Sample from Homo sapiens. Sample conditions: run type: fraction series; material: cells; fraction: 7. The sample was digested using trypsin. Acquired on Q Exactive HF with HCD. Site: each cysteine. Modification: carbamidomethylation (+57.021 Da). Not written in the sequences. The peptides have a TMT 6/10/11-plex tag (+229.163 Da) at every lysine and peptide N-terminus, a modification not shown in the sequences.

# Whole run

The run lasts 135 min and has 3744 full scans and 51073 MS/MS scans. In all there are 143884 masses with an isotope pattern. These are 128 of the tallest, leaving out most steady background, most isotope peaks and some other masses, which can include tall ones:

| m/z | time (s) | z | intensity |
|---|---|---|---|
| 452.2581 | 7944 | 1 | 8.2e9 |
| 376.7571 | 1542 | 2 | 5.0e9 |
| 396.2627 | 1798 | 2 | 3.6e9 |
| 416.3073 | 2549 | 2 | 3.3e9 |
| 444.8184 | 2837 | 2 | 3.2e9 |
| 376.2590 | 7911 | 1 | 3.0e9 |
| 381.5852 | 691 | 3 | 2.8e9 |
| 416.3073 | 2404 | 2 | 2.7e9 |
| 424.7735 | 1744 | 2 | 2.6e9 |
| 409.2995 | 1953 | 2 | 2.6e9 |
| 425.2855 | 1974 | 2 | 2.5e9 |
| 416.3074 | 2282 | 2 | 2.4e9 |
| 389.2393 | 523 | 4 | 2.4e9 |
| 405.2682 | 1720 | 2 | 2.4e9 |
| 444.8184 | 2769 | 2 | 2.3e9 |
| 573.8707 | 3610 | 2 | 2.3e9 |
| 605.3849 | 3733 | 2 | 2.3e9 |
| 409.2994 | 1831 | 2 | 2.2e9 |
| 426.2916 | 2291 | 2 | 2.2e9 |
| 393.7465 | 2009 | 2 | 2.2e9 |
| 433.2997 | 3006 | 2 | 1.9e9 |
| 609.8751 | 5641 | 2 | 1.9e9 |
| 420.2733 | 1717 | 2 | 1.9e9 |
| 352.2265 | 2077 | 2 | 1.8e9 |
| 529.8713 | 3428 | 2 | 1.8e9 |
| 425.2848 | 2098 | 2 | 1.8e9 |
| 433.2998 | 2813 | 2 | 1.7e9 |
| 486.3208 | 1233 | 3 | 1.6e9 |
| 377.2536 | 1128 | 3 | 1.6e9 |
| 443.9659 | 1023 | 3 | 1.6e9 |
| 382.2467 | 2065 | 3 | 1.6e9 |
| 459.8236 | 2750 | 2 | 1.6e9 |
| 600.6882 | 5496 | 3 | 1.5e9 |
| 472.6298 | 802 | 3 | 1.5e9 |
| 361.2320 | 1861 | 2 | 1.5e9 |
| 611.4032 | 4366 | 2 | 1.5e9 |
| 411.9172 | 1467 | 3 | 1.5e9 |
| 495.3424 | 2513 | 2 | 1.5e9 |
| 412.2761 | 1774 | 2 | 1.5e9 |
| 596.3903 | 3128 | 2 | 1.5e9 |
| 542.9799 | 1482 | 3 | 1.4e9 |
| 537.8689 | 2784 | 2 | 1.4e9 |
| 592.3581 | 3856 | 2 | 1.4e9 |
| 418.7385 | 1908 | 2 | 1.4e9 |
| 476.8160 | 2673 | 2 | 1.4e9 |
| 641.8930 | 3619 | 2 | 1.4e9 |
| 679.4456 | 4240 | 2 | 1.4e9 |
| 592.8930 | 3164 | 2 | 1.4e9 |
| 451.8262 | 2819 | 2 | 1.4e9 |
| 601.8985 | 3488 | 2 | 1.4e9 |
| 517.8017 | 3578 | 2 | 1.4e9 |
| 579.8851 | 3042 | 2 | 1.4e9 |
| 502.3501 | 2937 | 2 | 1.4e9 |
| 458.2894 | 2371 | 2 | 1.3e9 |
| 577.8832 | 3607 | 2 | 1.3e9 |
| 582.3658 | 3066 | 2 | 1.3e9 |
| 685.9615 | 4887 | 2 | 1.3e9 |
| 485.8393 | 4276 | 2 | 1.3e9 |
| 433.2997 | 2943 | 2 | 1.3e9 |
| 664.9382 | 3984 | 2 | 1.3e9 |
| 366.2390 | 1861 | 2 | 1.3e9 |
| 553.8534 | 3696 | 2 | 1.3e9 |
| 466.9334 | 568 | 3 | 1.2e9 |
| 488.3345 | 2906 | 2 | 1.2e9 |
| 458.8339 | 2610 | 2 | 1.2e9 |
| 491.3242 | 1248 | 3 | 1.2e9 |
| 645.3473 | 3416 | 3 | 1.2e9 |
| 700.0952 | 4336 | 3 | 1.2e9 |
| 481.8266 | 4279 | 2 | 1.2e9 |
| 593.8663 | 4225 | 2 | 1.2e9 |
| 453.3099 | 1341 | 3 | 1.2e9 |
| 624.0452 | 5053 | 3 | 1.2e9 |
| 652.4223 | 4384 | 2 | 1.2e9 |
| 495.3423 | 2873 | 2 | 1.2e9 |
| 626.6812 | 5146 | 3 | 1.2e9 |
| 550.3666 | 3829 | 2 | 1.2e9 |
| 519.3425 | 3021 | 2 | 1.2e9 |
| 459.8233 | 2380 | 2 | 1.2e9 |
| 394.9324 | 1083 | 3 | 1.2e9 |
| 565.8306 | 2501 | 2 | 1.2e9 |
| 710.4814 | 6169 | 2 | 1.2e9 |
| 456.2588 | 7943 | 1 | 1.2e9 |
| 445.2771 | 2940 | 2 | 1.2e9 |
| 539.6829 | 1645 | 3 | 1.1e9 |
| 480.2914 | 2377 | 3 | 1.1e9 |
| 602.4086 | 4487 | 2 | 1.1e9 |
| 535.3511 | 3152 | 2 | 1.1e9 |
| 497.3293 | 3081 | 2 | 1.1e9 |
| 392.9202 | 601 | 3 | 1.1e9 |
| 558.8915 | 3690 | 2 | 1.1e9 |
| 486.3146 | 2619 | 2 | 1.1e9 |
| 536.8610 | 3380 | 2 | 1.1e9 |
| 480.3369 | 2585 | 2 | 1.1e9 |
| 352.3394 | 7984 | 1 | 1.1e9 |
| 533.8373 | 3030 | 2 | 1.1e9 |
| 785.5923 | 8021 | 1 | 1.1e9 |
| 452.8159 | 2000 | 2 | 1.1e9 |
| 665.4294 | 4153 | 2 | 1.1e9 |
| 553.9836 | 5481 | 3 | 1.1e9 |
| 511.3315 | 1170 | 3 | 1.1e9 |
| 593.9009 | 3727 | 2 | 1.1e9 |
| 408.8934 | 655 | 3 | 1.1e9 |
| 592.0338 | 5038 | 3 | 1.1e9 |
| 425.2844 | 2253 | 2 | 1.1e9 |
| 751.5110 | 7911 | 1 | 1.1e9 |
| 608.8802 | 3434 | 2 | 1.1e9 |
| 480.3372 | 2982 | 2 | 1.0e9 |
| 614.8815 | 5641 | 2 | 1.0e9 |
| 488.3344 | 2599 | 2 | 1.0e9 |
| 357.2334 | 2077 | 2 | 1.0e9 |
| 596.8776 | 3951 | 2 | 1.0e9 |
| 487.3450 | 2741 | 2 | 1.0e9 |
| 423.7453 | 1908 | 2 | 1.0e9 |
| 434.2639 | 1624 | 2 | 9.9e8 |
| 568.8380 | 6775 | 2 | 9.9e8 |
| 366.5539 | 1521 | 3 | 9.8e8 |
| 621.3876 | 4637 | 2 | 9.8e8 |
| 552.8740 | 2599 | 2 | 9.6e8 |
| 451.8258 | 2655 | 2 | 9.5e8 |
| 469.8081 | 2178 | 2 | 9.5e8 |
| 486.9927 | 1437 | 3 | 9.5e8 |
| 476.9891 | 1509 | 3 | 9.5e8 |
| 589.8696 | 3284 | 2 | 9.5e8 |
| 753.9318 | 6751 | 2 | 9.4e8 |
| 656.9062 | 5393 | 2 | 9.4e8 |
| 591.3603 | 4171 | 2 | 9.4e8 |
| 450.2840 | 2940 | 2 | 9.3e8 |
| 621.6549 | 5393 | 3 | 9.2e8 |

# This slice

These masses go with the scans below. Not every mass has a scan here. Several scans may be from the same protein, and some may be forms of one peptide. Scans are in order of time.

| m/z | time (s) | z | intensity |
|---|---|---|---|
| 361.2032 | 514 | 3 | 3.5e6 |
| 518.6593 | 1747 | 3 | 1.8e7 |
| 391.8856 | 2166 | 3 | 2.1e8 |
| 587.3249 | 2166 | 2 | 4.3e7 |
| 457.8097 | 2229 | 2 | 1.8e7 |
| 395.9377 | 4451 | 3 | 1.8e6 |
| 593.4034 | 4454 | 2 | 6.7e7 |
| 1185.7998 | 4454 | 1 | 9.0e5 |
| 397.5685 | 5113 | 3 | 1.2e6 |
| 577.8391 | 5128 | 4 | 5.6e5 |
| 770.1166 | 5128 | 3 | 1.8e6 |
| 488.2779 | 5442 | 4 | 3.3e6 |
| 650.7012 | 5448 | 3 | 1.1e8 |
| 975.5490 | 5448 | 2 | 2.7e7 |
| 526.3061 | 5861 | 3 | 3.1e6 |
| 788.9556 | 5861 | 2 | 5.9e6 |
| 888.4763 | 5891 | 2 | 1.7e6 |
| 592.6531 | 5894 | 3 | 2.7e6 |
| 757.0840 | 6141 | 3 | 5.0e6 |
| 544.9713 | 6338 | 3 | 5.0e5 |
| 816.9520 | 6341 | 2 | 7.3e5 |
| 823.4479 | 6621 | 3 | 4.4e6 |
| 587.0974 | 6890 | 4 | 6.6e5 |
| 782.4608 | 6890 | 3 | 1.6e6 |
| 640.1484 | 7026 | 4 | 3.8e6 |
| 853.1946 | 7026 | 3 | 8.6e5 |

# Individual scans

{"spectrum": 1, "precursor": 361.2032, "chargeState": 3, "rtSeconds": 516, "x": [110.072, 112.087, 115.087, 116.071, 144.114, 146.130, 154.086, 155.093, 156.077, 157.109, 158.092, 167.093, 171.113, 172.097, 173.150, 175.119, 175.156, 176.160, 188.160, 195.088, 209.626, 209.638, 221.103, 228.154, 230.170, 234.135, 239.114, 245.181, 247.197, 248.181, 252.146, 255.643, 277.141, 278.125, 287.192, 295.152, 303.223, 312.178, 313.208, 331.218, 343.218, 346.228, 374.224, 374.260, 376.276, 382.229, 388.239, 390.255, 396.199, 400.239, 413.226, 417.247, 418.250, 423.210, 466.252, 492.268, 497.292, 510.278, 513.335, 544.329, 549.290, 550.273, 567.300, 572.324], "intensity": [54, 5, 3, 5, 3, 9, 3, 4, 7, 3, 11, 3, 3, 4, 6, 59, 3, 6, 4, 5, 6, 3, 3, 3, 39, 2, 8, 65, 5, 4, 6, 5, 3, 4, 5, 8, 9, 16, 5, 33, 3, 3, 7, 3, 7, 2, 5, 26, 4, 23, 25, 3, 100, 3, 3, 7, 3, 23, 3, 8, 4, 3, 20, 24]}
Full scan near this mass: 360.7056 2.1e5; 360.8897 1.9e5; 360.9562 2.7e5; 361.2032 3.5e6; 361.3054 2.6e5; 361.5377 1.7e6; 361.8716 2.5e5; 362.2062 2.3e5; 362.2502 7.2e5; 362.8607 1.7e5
First choice: TSPGPTHR
Confidence: secure
Protein: KN motif and ankyrin repeat domain-containing protein 1 (KANK1, Q14678)
Peak assignments: 110.072: immonium H, 112.087: immonium R-NH3, 157.109: y1-H2O, 158.092: y1-NH3, 175.119: y1, 221.103: int. TH-H2O, 230.170: intact tag, 239.114: int. TH, 255.643: y4++, 295.152: y2-NH3, 303.223: a1, 312.178: y2, 331.218: b1, 390.255: a2, 396.199: y3-NH3, 400.239: b2-H2O, 413.226: y3, 418.250: b2, 492.268: y4-H2O, 497.292: b3-H2O, 510.278: y4, 544.329: a4, 549.290: y5-H2O, 550.273: y5-NH3, 567.300: y5, 572.324: b4

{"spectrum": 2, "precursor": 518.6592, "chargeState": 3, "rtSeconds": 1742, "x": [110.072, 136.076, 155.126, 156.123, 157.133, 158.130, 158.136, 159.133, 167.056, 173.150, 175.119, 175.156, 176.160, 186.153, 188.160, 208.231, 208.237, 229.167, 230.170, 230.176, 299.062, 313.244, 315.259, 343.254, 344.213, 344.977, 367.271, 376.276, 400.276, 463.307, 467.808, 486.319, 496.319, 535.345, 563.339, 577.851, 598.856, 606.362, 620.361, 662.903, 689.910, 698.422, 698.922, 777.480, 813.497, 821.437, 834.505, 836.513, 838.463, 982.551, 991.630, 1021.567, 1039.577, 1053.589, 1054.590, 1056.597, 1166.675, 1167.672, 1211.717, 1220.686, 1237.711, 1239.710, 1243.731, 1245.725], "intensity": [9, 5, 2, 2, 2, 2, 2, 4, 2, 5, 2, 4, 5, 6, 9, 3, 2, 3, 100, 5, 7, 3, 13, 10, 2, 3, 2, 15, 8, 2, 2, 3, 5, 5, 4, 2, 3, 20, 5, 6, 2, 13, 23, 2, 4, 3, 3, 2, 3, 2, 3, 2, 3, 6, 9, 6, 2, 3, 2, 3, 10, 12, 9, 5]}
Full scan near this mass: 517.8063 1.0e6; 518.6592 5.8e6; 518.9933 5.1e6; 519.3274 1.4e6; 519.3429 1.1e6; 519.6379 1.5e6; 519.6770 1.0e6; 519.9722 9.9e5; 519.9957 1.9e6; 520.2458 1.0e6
First choice: IGYGSNKK
Confidence: secure
Protein: Large ribosomal subunit protein eL32 (RPL32, P62910)
Peak assignments: 136.076: immonium Y, 230.170: intact tag, 315.259: a1, 343.254: b1, 367.271: y2++, 376.276: y1, 400.276: b2, 467.808: y4++, 496.319: y5++, 535.345: a3, 563.339: b3, 577.851: y6++, 606.362: y7++, 620.361: b4, 777.480: precursor++, 821.437: b6, 991.630: y5, 1211.717: y7

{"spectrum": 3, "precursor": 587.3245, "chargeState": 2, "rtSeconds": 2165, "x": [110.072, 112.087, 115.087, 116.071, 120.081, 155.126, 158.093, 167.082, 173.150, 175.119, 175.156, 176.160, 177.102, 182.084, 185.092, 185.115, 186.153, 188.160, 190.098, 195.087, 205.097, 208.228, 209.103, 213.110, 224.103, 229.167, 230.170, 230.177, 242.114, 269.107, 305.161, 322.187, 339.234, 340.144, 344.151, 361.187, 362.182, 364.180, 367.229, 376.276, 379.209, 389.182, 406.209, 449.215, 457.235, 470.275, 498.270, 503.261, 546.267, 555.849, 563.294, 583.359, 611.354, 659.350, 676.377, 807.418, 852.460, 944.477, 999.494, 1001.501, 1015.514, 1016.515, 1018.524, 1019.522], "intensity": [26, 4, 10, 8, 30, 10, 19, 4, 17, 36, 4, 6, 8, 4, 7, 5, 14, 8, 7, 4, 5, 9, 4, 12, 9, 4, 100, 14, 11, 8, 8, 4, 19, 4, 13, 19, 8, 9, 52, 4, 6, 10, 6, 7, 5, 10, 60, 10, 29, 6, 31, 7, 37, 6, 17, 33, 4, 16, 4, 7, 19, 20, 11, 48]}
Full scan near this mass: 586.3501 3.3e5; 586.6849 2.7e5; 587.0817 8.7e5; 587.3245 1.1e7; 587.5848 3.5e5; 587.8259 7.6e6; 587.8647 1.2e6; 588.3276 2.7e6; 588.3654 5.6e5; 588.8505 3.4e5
First choice: HMLPSGFR
Confidence: secure
Protein: Large ribosomal subunit protein eL32 (RPL32, P62910)
Peak assignments: 110.072: immonium H, 112.087: immonium R-NH3, 120.081: immonium F, 158.093: y1-NH3, 167.082: int. PS-H2O, 175.119: y1, 177.102: int. GF-CO, 185.092: int. PS, 205.097: int. GF, 224.103: int. PSG-H2O, 230.170: intact tag, 242.114: int. PSG, 305.161: y2-NH3, 322.187: y2, 339.234: a1, 362.182: y3-NH3, 367.229: b1, 379.209: y3, 389.182: int. PSGF, 449.215: y4-NH3, 470.275: a2, 498.270: b2, 546.267: y5-NH3, 563.294: y5, 583.359: a3, 611.354: b3, 659.350: y6-NH3, 676.377: y6, 807.418: y7, 852.460: b6

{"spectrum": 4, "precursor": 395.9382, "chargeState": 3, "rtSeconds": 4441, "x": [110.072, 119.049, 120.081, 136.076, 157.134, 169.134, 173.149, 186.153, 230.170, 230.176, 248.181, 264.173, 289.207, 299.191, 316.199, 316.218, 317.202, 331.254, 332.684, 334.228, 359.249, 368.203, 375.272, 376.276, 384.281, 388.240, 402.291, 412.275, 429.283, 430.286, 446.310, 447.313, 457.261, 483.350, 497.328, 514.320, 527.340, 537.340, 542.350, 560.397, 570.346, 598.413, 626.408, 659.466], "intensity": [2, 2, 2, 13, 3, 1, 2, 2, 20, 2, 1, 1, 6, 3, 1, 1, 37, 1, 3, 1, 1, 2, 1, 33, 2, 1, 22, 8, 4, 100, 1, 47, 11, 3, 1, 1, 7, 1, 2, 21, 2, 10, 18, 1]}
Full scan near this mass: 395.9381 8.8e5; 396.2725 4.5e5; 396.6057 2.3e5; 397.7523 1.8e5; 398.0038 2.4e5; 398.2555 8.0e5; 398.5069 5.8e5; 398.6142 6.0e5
First choice: SIPVLAK
Confidence: probable
Alternative assignments: SLPVLAK - outside chance
The I/L forms fit the peaks equally well.
Protein: Ubiquitin-conjugating enzyme E2 variant 2 (UBE2V2, Q15819) (or a close relative)
Peak assignments, assuming the first: 230.170: intact tag, 289.207: a1, 317.202: b1, 359.249: y1-NH3, 376.276: y1, 402.291: a2, 412.275: b2-H2O, 430.286: b2, 447.313: y2, 527.340: b3, 560.397: y3, 598.413: a4, 626.408: b4, 659.466: y4

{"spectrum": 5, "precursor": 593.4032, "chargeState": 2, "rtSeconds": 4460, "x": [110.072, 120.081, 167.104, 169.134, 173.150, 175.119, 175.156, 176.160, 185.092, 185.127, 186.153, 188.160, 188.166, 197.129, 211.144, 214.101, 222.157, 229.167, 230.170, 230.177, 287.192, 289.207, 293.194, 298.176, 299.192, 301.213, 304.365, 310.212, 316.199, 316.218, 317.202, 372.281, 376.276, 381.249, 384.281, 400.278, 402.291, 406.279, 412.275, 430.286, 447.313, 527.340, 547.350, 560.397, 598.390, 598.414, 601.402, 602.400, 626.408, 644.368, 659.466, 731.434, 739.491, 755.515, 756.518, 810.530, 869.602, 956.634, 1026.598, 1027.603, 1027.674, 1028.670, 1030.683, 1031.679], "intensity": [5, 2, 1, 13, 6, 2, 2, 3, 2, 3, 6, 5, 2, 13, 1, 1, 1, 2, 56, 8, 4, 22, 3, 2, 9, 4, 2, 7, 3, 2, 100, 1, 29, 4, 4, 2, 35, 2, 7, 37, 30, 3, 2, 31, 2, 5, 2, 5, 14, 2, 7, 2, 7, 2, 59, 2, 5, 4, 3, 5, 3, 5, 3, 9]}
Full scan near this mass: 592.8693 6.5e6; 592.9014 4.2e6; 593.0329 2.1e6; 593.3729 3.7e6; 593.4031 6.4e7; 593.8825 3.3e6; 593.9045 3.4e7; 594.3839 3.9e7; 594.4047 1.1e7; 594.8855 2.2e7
Same neutral mass as scan 4, at another charge and at about the same time. The peaks in common include that scan's b1, b2, b3, b4, y1, y2, y3 and y4.
First choice: SIPVLAK
Confidence: probable
Alternative assignments: SLPVLAK - outside chance
The I/L forms fit the peaks equally well.
Protein: Ubiquitin-conjugating enzyme E2 variant 2 (UBE2V2, Q15819) (or a close relative)
Peak assignments, assuming the first: 169.134: int. PV-CO, 185.127: int. LA, 197.129: int. PV, 211.144: int. IP, 230.170: intact tag, 289.207: a1, 310.212: int. IPV, 317.202: b1, 376.276: y1, 381.249: int. PVLA, 402.291: a2, 412.275: b2-H2O, 430.286: b2, 447.313: y2, 527.340: b3, 560.397: y3, 598.414: a4, 626.408: b4, 659.466: y4, 739.491: b5, 756.518: y5, 810.530: b6, 869.602: y6

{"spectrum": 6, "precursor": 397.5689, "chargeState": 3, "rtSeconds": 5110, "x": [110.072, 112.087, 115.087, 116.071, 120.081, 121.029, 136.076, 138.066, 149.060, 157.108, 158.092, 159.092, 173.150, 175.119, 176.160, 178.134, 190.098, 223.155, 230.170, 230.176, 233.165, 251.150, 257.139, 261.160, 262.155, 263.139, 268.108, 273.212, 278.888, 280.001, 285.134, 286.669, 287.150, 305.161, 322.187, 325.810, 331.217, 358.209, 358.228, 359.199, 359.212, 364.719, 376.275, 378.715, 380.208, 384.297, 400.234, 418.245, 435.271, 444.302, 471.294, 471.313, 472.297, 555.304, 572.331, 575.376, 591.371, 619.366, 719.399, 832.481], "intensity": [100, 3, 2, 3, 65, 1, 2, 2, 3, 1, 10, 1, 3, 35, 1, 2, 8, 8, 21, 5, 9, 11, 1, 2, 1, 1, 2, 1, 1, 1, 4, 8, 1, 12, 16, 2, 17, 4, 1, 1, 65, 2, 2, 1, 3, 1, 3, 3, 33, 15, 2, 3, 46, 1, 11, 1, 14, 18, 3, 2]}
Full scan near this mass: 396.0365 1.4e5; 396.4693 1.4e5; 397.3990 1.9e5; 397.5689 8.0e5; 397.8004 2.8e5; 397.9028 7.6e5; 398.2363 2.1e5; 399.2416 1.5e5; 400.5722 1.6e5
First choice: ELFHLFR
Confidence: secure
Protein: Protein MMS22-like (MMS22L, Q6ZRQ5)
Peak assignments: 110.072: immonium H, 112.087: immonium R-NH3, 120.081: immonium F, 157.108: y1-H2O, 158.092: y1-NH3, 175.119: y1, 223.155: int. HL-CO, 230.170: intact tag, 233.165: int. LF-CO, 251.150: int. HL, 257.139: int. FH-CO, 261.160: int. LF, 285.134: int. FH, 286.669: y4++, 305.161: y2-NH3, 322.187: y2, 331.217: a1, 359.212: b1, 378.715: b4++, 418.245: y3-NH3, 435.271: y3, 444.302: a2, 472.297: b2, 555.304: y4-NH3, 572.331: y4, 591.371: a3, 619.366: b3, 719.399: y5, 832.481: y6

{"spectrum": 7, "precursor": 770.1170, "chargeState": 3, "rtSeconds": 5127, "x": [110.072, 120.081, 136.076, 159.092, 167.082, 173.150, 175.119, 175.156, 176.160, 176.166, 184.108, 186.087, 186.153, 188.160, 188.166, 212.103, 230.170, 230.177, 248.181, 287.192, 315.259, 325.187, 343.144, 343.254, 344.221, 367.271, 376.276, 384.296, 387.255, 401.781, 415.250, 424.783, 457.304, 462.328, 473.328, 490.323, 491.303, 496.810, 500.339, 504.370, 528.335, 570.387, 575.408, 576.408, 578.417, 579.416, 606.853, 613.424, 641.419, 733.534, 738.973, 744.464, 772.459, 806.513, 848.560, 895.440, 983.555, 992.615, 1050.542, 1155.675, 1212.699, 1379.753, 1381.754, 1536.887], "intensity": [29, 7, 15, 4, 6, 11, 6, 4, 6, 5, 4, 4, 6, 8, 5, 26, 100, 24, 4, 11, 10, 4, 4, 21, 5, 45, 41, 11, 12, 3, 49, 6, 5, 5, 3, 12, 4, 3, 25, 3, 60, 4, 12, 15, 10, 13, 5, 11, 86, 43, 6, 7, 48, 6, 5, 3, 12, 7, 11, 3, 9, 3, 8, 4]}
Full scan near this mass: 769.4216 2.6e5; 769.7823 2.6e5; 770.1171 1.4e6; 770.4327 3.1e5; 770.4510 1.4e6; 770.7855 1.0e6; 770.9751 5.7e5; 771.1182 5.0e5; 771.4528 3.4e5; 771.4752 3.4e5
First choice: GQILMPNIGYGSN[+0.9840]KK
Confidence: secure
Protein: Large ribosomal subunit protein eL32 (RPL32, P62910)
Peak assignments: 136.076: immonium Y, 184.108: int. PN-CO, 212.103: int. PN, 230.170: intact tag, 287.192: b1, 325.187: int. PNI, 343.144: int. MPN, 367.271: y2++, 376.276: y1, 387.255: a2, 415.250: b2, 424.783: y3++, 496.810: y5++, 500.339: a3, 528.335: b3, 606.853: y7++, 613.424: a4, 641.419: b4, 733.534: y2, 744.464: a5, 772.459: b5, 848.560: y3, 983.555: b7, 992.615: y5, 1155.675: y6, 1212.699: y7, 1536.887: y10

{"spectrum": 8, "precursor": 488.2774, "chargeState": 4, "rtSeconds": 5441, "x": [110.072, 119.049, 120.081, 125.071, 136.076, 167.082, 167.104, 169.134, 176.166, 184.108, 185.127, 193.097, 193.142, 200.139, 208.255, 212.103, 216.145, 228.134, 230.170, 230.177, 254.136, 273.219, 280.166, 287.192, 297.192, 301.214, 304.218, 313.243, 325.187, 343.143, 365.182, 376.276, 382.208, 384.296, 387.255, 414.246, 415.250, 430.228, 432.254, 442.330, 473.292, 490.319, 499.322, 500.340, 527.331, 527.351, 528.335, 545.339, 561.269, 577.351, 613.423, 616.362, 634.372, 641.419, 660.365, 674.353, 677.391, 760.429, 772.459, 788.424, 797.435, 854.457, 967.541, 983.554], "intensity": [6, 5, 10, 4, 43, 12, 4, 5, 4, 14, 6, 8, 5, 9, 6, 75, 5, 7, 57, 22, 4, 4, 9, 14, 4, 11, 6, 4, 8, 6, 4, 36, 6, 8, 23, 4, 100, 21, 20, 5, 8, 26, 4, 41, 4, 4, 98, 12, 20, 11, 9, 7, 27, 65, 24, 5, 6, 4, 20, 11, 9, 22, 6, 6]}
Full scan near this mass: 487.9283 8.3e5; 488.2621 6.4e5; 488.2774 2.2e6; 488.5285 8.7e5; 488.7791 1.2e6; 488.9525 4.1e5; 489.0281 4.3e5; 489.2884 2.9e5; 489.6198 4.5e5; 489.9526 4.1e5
Compared with scan 7, this peptide measures about 358.25 Da lighter. The peaks in common include scan 7's b1, b2, b3, b4, b5, b7 and y1. Shifted by that mass: scan 7's y3 to 490.319 (y2 here), y5 to 634.372 (y4 here), y6 to 797.435 (y5 here), y7 to 854.457 (y6 here).
First choice: GQILMPNIGYGSNK
Confidence: secure
Protein: Large ribosomal subunit protein eL32 (RPL32, P62910)
Peak assignments: 136.076: immonium Y, 184.108: int. PN-CO, 200.139: int. NI-CO, 212.103: int. PN, 228.134: int. NI, 230.170: intact tag, 287.192: b1, 325.187: int. PNI, 343.143: int. MPN, 376.276: y1, 382.208: int. PNIG, 387.255: a2, 415.250: b2, 473.292: y2-NH3, 490.319: y2, 500.340: a3, 528.335: b3, 577.351: y3, 613.423: a4, 616.362: y4-H2O, 634.372: y4, 641.419: b4, 772.459: b5, 797.435: y5, 854.457: y6, 967.541: y7, 983.554: b7

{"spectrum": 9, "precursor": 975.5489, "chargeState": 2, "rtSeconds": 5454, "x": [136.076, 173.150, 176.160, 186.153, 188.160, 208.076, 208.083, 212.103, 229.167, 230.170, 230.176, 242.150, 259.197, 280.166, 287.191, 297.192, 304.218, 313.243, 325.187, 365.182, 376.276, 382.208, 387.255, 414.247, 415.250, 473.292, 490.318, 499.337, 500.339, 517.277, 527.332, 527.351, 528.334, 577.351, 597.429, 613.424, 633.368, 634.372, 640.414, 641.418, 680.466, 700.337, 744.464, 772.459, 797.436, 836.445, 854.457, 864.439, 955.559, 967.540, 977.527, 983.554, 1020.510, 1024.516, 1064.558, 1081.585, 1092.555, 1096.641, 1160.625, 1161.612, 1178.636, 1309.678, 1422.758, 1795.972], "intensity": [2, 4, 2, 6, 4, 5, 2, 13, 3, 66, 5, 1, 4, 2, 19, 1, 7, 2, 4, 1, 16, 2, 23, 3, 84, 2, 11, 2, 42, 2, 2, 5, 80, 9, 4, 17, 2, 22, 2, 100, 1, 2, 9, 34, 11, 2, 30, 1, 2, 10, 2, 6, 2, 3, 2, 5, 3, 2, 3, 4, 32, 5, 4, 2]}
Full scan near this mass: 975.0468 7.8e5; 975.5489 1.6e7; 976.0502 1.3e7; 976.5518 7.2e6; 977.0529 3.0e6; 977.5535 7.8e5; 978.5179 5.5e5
The same neutral mass as scan 8, at another charge and at about the same time. Recurring here: that scan's b7, y1, y2, y3, y4, y5, y6 and y7.
First choice: GQILMPNIGYGSNK
Confidence: secure
Protein: Large ribosomal subunit protein eL32 (RPL32, P62910)
Peak assignments: 136.076: immonium Y, 212.103: int. PN, 230.170: intact tag, 242.150: int. QI, 259.197: a1, 287.191: b1, 325.187: int. PNI, 376.276: y1, 382.208: int. PNIG, 387.255: a2, 415.250: b2, 473.292: y2-NH3, 490.318: y2, 500.339: a3, 528.334: b3, 577.351: y3, 613.424: a4, 634.372: y4, 641.418: b4, 744.464: a5, 772.459: b5, 797.436: y5, 836.445: y6-H2O, 854.457: y6, 955.559: a7, 967.540: y7, 983.554: b7, 1064.558: y8-NH3, 1081.585: y8, 1096.641: b8, 1160.625: y9-H2O, 1161.612: y9-NH3, 1178.636: y9, 1309.678: y10, 1422.758: y11

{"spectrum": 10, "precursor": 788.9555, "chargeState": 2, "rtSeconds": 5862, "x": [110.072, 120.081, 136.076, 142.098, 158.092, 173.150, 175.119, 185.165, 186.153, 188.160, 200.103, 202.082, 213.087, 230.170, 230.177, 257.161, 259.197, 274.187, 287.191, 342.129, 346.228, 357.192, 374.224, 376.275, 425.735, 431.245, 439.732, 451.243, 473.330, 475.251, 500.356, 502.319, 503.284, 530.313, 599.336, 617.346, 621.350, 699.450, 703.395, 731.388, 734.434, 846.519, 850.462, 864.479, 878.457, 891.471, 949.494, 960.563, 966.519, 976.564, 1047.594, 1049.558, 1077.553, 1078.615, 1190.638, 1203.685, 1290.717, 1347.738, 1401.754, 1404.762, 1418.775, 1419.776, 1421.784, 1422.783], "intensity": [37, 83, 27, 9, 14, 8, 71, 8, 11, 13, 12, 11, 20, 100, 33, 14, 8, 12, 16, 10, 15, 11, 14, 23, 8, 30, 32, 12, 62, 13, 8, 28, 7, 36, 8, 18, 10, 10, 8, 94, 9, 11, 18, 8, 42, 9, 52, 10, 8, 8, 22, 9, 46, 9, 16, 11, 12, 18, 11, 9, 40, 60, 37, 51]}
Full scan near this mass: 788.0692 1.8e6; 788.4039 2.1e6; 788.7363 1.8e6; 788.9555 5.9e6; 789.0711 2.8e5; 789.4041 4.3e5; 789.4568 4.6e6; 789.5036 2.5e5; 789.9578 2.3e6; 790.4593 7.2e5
First choice: GSGVSNFAQLIVR
Confidence: secure
Protein: Receptor-type tyrosine-protein phosphatase kappa (PTPRK, Q15262)
Peak assignments: 120.081: immonium F, 158.092: y1-NH3, 175.119: y1, 200.103: int. AQ, 202.082: int. SN, 230.170: intact tag, 257.161: y2-NH3, 259.197: a1, 274.187: y2, 287.191: b1, 346.228: a2, 374.224: b2, 431.245: b3, 500.356: y4, 502.319: a4, 530.313: b4, 599.336: b5-H2O, 617.346: b5, 699.450: y6, 703.395: a6, 731.388: b6, 846.519: y7, 850.462: a7, 878.457: b7, 949.494: b8, 960.563: y8, 1047.594: y9, 1049.558: a9, 1077.553: b9, 1190.638: b10, 1203.685: y11, 1290.717: y12

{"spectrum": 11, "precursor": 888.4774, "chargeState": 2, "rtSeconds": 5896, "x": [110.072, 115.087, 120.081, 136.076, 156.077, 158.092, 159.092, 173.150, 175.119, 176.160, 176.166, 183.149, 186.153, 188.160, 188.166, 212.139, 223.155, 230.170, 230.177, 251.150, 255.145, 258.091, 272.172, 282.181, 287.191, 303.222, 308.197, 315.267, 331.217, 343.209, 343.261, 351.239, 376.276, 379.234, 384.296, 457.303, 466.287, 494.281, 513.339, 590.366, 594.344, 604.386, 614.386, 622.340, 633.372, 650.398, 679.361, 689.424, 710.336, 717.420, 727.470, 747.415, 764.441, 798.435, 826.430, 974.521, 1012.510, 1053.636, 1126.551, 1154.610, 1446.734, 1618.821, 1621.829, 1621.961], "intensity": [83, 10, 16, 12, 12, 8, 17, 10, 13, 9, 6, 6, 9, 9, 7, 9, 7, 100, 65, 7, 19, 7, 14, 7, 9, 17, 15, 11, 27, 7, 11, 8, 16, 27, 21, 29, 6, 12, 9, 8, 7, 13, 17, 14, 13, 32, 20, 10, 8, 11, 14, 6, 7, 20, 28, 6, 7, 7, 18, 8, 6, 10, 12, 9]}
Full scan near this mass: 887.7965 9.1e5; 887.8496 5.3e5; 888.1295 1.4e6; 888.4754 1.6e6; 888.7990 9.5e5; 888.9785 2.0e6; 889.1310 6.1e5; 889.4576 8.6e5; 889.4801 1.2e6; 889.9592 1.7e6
First choice: TYQGFWNPPLAPR
Confidence: secure
Protein: Receptor-type tyrosine-protein phosphatase kappa (PTPRK, Q15262)
Peak assignments: 120.081: immonium F, 136.076: immonium Y, 158.092: y1-NH3, 159.092: immonium W, 175.119: y1, 230.170: intact tag, 255.145: y2-NH3, 272.172: y2, 282.181: int. PLA, 303.222: a1, 308.197: int. PPL, 331.217: b1, 343.209: y3, 379.234: int. PPLA, 466.287: a2, 494.281: b2, 594.344: a3, 622.340: b3, 633.372: y6-NH3, 650.398: y6, 679.361: b4, 747.415: y7-NH3, 764.441: y7, 798.435: a5, 826.430: b5, 1012.510: b6, 1126.551: b7, 1154.610: y10

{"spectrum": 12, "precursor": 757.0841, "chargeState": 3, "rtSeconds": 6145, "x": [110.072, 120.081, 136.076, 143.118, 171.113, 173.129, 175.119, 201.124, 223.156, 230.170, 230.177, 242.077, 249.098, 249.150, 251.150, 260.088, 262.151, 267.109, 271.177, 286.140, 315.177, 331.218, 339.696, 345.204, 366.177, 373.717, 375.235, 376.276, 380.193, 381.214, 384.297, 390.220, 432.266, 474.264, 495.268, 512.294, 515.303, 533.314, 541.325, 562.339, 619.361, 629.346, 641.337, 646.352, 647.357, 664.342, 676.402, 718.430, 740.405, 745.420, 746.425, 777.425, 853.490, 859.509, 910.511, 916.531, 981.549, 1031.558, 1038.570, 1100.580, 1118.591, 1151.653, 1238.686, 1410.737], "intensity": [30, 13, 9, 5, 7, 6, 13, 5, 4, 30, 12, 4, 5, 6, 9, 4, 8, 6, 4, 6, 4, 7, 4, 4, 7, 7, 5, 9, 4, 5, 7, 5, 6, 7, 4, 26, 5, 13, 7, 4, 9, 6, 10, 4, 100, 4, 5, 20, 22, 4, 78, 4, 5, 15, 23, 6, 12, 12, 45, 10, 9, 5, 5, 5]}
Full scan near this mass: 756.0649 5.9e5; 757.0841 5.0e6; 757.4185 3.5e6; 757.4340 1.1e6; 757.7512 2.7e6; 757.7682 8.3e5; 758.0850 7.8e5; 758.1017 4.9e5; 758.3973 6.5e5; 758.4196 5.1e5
First choice: TTTNVLGDSLGAGIVEHLSR
Confidence: secure
Protein: Excitatory amino acid transporter 1 (SLC1A3, P43003)
Peak assignments: 110.072: immonium H, 143.118: int. LG-CO, 171.113: int. LG, 173.129: int. SL-CO, 175.119: y1, 201.124: int. SL, 223.156: int. HL-CO, 230.170: intact tag, 242.077: int. GDS-H2O, 249.098: int. EH-H2O, 251.150: int. HL, 260.088: int. GDS, 262.151: y2, 267.109: int. EH, 286.140: int. LGD, 331.218: b1, 366.177: int. VEH, 375.235: y3, 380.193: int. EHL, 432.266: b2, 495.268: y4-NH3, 512.294: y4, 515.303: b3-H2O, 533.314: b3, 619.361: a4, 629.346: b4-H2O, 641.337: y5, 647.357: b4, 718.430: a5, 740.405: y6, 746.425: b5, 853.490: y7, 859.509: b6, 910.511: y8, 916.531: b7, 981.549: y9, 1031.558: b8, 1038.570: y10, 1100.580: b9-H2O, 1118.591: b9, 1151.653: y11, 1238.686: y12, 1410.737: y14

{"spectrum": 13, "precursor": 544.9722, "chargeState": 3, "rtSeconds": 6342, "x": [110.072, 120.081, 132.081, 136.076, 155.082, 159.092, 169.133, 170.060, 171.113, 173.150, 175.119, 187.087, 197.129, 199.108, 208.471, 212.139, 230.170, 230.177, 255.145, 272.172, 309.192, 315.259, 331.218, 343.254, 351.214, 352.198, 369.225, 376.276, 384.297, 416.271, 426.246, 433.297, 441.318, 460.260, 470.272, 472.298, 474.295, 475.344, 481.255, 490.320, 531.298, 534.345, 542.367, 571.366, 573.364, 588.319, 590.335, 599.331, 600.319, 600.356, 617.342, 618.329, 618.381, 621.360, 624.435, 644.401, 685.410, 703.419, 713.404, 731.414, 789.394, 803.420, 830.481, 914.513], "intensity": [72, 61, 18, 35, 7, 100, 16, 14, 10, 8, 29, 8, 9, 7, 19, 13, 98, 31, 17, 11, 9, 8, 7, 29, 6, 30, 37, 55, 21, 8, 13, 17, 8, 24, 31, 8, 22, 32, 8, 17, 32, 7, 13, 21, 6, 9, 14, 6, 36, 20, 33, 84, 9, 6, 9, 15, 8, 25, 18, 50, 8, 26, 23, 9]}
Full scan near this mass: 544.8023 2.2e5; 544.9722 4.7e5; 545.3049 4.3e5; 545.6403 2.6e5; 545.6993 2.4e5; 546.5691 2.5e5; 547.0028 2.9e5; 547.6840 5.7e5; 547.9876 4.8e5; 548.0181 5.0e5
First choice: TEASLVWFTPPR
Confidence: secure
Protein: DNA polymerase subunit gamma-2 (POLG2, Q9UHN1)
Peak assignments: 120.081: immonium F, 159.092: immonium W, 171.113: int. TP-CO, 175.119: y1, 199.108: int. TP, 230.170: intact tag, 255.145: y2-NH3, 272.172: y2, 331.218: b1, 351.214: y3-H2O, 352.198: y3-NH3, 369.225: y3, 460.260: b2, 470.272: y4, 531.298: b3, 590.335: a4, 599.331: y5-H2O, 600.319: b4-H2O, 617.342: y5, 618.329: b4, 703.419: a5, 713.404: b5-H2O, 731.414: b5, 803.420: y6, 830.481: b6

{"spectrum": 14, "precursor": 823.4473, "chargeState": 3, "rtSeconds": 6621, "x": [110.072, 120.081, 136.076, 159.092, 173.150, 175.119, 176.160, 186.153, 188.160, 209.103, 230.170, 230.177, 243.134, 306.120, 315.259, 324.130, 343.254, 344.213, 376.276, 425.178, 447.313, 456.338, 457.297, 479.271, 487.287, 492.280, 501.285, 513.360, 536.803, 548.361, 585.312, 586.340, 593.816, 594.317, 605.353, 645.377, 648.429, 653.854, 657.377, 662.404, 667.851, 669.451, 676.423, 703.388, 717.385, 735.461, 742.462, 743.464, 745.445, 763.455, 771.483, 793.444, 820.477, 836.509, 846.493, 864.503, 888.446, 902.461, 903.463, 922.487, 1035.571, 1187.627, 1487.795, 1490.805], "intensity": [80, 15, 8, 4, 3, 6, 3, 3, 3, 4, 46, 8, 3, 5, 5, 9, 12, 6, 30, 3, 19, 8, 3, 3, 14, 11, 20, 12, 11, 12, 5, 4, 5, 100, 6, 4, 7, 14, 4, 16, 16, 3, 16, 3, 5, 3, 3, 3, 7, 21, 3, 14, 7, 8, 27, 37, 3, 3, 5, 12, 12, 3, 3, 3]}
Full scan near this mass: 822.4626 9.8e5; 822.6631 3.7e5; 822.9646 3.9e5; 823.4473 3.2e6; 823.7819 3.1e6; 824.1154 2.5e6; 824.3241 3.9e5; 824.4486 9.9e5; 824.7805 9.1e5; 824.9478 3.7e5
First choice: LLGYSTHADFVLEMNTAK
Confidence: secure
Protein: Neurolysin, mitochondrial (NLN, Q9BYT8)
Peak assignments: 110.072: immonium H, 120.081: immonium F, 136.076: immonium Y, 209.103: int. HA, 230.170: intact tag, 243.134: int. LE, 315.259: a1, 324.130: int. HAD, 343.254: b1, 376.276: y1, 425.178: int. THAD, 447.313: y2, 456.338: b2, 492.280: b7-H2O++, 501.285: b7++, 513.360: b3, 536.803: b8++, 548.361: y3, 585.312: b9-H2O++, 594.317: b9++, 645.377: y4-NH3, 648.429: a4, 662.404: y4, 667.851: b10++, 676.423: b4, 717.385: b11++, 735.461: a5, 745.445: b5-H2O, 763.455: b5, 793.444: y5, 836.509: a6, 846.493: b6-H2O, 864.503: b6, 888.446: y14-NH3++, 922.487: y6, 1035.571: y7, 1187.627: b9
Apparently also in the isolation window: NLEAMNPPLFLR (2+), giving 175.119: y1, 457.297: b2, 586.340: b3, 657.377: b4, 742.462: y6, 902.461: b6

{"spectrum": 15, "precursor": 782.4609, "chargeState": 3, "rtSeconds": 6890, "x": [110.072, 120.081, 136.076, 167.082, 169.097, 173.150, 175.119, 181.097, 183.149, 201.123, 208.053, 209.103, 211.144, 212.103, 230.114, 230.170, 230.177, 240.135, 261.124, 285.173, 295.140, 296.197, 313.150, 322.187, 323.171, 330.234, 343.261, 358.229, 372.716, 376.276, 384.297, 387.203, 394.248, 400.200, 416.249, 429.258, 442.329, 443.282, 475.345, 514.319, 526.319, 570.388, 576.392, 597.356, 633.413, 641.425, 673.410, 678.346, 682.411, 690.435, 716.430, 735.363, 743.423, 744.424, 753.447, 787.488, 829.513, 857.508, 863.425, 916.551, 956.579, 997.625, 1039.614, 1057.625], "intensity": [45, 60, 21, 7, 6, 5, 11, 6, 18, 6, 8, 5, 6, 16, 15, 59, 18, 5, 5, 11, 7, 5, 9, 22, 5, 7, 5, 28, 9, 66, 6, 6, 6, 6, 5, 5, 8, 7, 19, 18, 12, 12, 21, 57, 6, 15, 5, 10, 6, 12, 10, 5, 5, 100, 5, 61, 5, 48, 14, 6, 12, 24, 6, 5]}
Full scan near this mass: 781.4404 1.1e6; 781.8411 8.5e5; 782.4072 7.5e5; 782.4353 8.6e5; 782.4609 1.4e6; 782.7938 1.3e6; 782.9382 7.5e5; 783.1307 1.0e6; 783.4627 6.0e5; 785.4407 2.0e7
First choice: QPAAFIVTQYPLPNTVK
Confidence: secure
Protein: Receptor-type tyrosine-protein phosphatase kappa (PTPRK, Q15262)
Peak assignments: 120.081: immonium F, 136.076: immonium Y, 169.097: int. PA, 183.149: int. PL-CO, 201.123: int. VT, 211.144: int. PL, 212.103: int. PN, 230.114: int. TQ, 230.170: intact tag, 240.135: int. PAA, 261.124: int. YP, 295.140: int. PNT-H2O, 313.150: int. PNT, 330.234: a1, 358.229: b1, 376.276: y1, 387.203: int. PAAF, 394.248: y5++, 475.345: y2, 526.319: b3, 576.392: y3, 597.356: b4, 673.410: y4-NH3, 690.435: y4, 716.430: a5, 744.424: b5, 787.488: y5, 829.513: a6, 857.508: b6, 956.579: b7, 997.625: y7, 1039.614: b8-H2O, 1057.625: b8

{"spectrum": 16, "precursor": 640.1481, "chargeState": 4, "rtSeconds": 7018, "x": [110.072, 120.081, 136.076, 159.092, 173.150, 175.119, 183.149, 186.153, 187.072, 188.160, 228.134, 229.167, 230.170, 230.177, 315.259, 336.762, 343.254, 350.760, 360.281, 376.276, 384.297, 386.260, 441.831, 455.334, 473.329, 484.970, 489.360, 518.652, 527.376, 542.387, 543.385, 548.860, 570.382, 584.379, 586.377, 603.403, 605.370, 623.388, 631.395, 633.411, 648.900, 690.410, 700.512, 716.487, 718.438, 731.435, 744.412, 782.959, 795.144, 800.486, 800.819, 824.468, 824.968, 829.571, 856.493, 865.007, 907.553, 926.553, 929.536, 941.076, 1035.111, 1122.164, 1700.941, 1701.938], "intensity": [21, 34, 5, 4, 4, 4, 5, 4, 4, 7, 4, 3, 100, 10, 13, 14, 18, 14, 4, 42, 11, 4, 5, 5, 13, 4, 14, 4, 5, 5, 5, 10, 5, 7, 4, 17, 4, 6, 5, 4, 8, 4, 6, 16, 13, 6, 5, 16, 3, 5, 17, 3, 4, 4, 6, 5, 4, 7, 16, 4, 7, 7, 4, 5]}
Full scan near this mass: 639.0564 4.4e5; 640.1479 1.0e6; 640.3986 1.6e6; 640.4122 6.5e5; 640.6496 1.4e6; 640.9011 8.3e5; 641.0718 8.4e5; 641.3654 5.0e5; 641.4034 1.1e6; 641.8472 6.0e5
First choice: LKPLGEAEREFILNLK
Confidence: secure
Protein: Neurolysin, mitochondrial (NLN, Q9BYT8)
Peak assignments: 120.081: immonium F, 187.072: int. GE, 228.134: int. LN, 230.170: intact tag, 315.259: a1, 343.254: b1, 350.760: b2++, 376.276: y1, 484.970: b9+++, 489.360: y2, 548.860: b6++, 584.379: b7++, 586.377: y3-NH3, 603.403: y3, 631.395: y8++, 648.900: b8++, 690.410: b14+++, 700.512: b2, 716.487: y4, 718.438: b9-NH3++, 731.435: y10++, 782.959: b10-NH3++, 824.468: y12++, 824.968: y12++ isotope, 829.571: y5, 856.493: b11-NH3++, 865.007: b11++, 929.536: y14++, 1035.111: b14++

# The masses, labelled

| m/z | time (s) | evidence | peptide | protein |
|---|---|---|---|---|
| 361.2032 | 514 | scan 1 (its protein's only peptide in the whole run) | TSPGPTHR | KANK1 (rests on one peptide) |
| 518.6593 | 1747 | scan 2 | IGYGSNKK | RPL32 |
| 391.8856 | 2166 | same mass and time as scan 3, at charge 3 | HMLPSGFR | RPL32 |
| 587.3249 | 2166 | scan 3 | HMLPSGFR | RPL32 |
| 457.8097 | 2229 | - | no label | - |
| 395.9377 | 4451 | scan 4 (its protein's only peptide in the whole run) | SIPVLAK | UBE2V2 (or a close relative) (rests on one peptide) |
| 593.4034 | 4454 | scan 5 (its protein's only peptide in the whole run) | SIPVLAK | UBE2V2 (or a close relative) (rests on one peptide) |
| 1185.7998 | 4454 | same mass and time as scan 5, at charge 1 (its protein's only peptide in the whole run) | SIPVLAK | UBE2V2 (or a close relative) (rests on one peptide) |
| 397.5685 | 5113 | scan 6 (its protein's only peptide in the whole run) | ELFHLFR | MMS22L (rests on one peptide) |
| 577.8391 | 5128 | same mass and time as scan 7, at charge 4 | GQILMPNIGYGSN[+0.9840]KK | RPL32 |
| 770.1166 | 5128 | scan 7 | GQILMPNIGYGSN[+0.9840]KK | RPL32 |
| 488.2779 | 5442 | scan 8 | GQILMPNIGYGSNK | RPL32 |
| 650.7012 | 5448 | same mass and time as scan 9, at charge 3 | GQILMPNIGYGSNK | RPL32 |
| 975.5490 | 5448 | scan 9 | GQILMPNIGYGSNK | RPL32 |
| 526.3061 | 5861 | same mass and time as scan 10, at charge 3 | GSGVSNFAQLIVR | PTPRK |
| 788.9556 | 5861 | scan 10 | GSGVSNFAQLIVR | PTPRK |
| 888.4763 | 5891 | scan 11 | TYQGFWNPPLAPR | PTPRK |
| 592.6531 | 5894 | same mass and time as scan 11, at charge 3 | TYQGFWNPPLAPR | PTPRK |
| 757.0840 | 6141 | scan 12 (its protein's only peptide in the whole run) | TTTNVLGDSLGAGIVEHLSR | SLC1A3 (rests on one peptide) |
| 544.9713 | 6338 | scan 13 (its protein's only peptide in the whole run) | TEASLVWFTPPR | POLG2 (rests on one peptide) |
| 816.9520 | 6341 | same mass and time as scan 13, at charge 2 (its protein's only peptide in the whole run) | TEASLVWFTPPR | POLG2 (rests on one peptide) |
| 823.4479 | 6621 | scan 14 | LLGYSTHADFVLEMNTAK | NLN |
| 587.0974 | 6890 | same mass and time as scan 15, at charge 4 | QPAAFIVTQYPLPNTVK | PTPRK |
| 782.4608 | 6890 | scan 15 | QPAAFIVTQYPLPNTVK | PTPRK |
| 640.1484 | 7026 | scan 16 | LKPLGEAEREFILNLK | NLN |
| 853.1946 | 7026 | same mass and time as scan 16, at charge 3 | LKPLGEAEREFILNLK | NLN |

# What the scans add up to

- Scans 2, 3, 7, 8 and 9: 4 peptides of Large ribosomal subunit protein eL32 (RPL32, P62910). These scans cover residues 51-65 and 68-75 of its 135 residues.
- Scans 10, 11 and 15: 3 peptides of Receptor-type tyrosine-protein phosphatase kappa (PTPRK, Q15262). These scans cover residues 277-289, 692-704 and 1240-1256 of its 1439 residues.
- Scans 14 and 16: 2 peptides of Neurolysin, mitochondrial (NLN, Q9BYT8). These scans cover residues 293-310 and 326-341 of its 704 residues.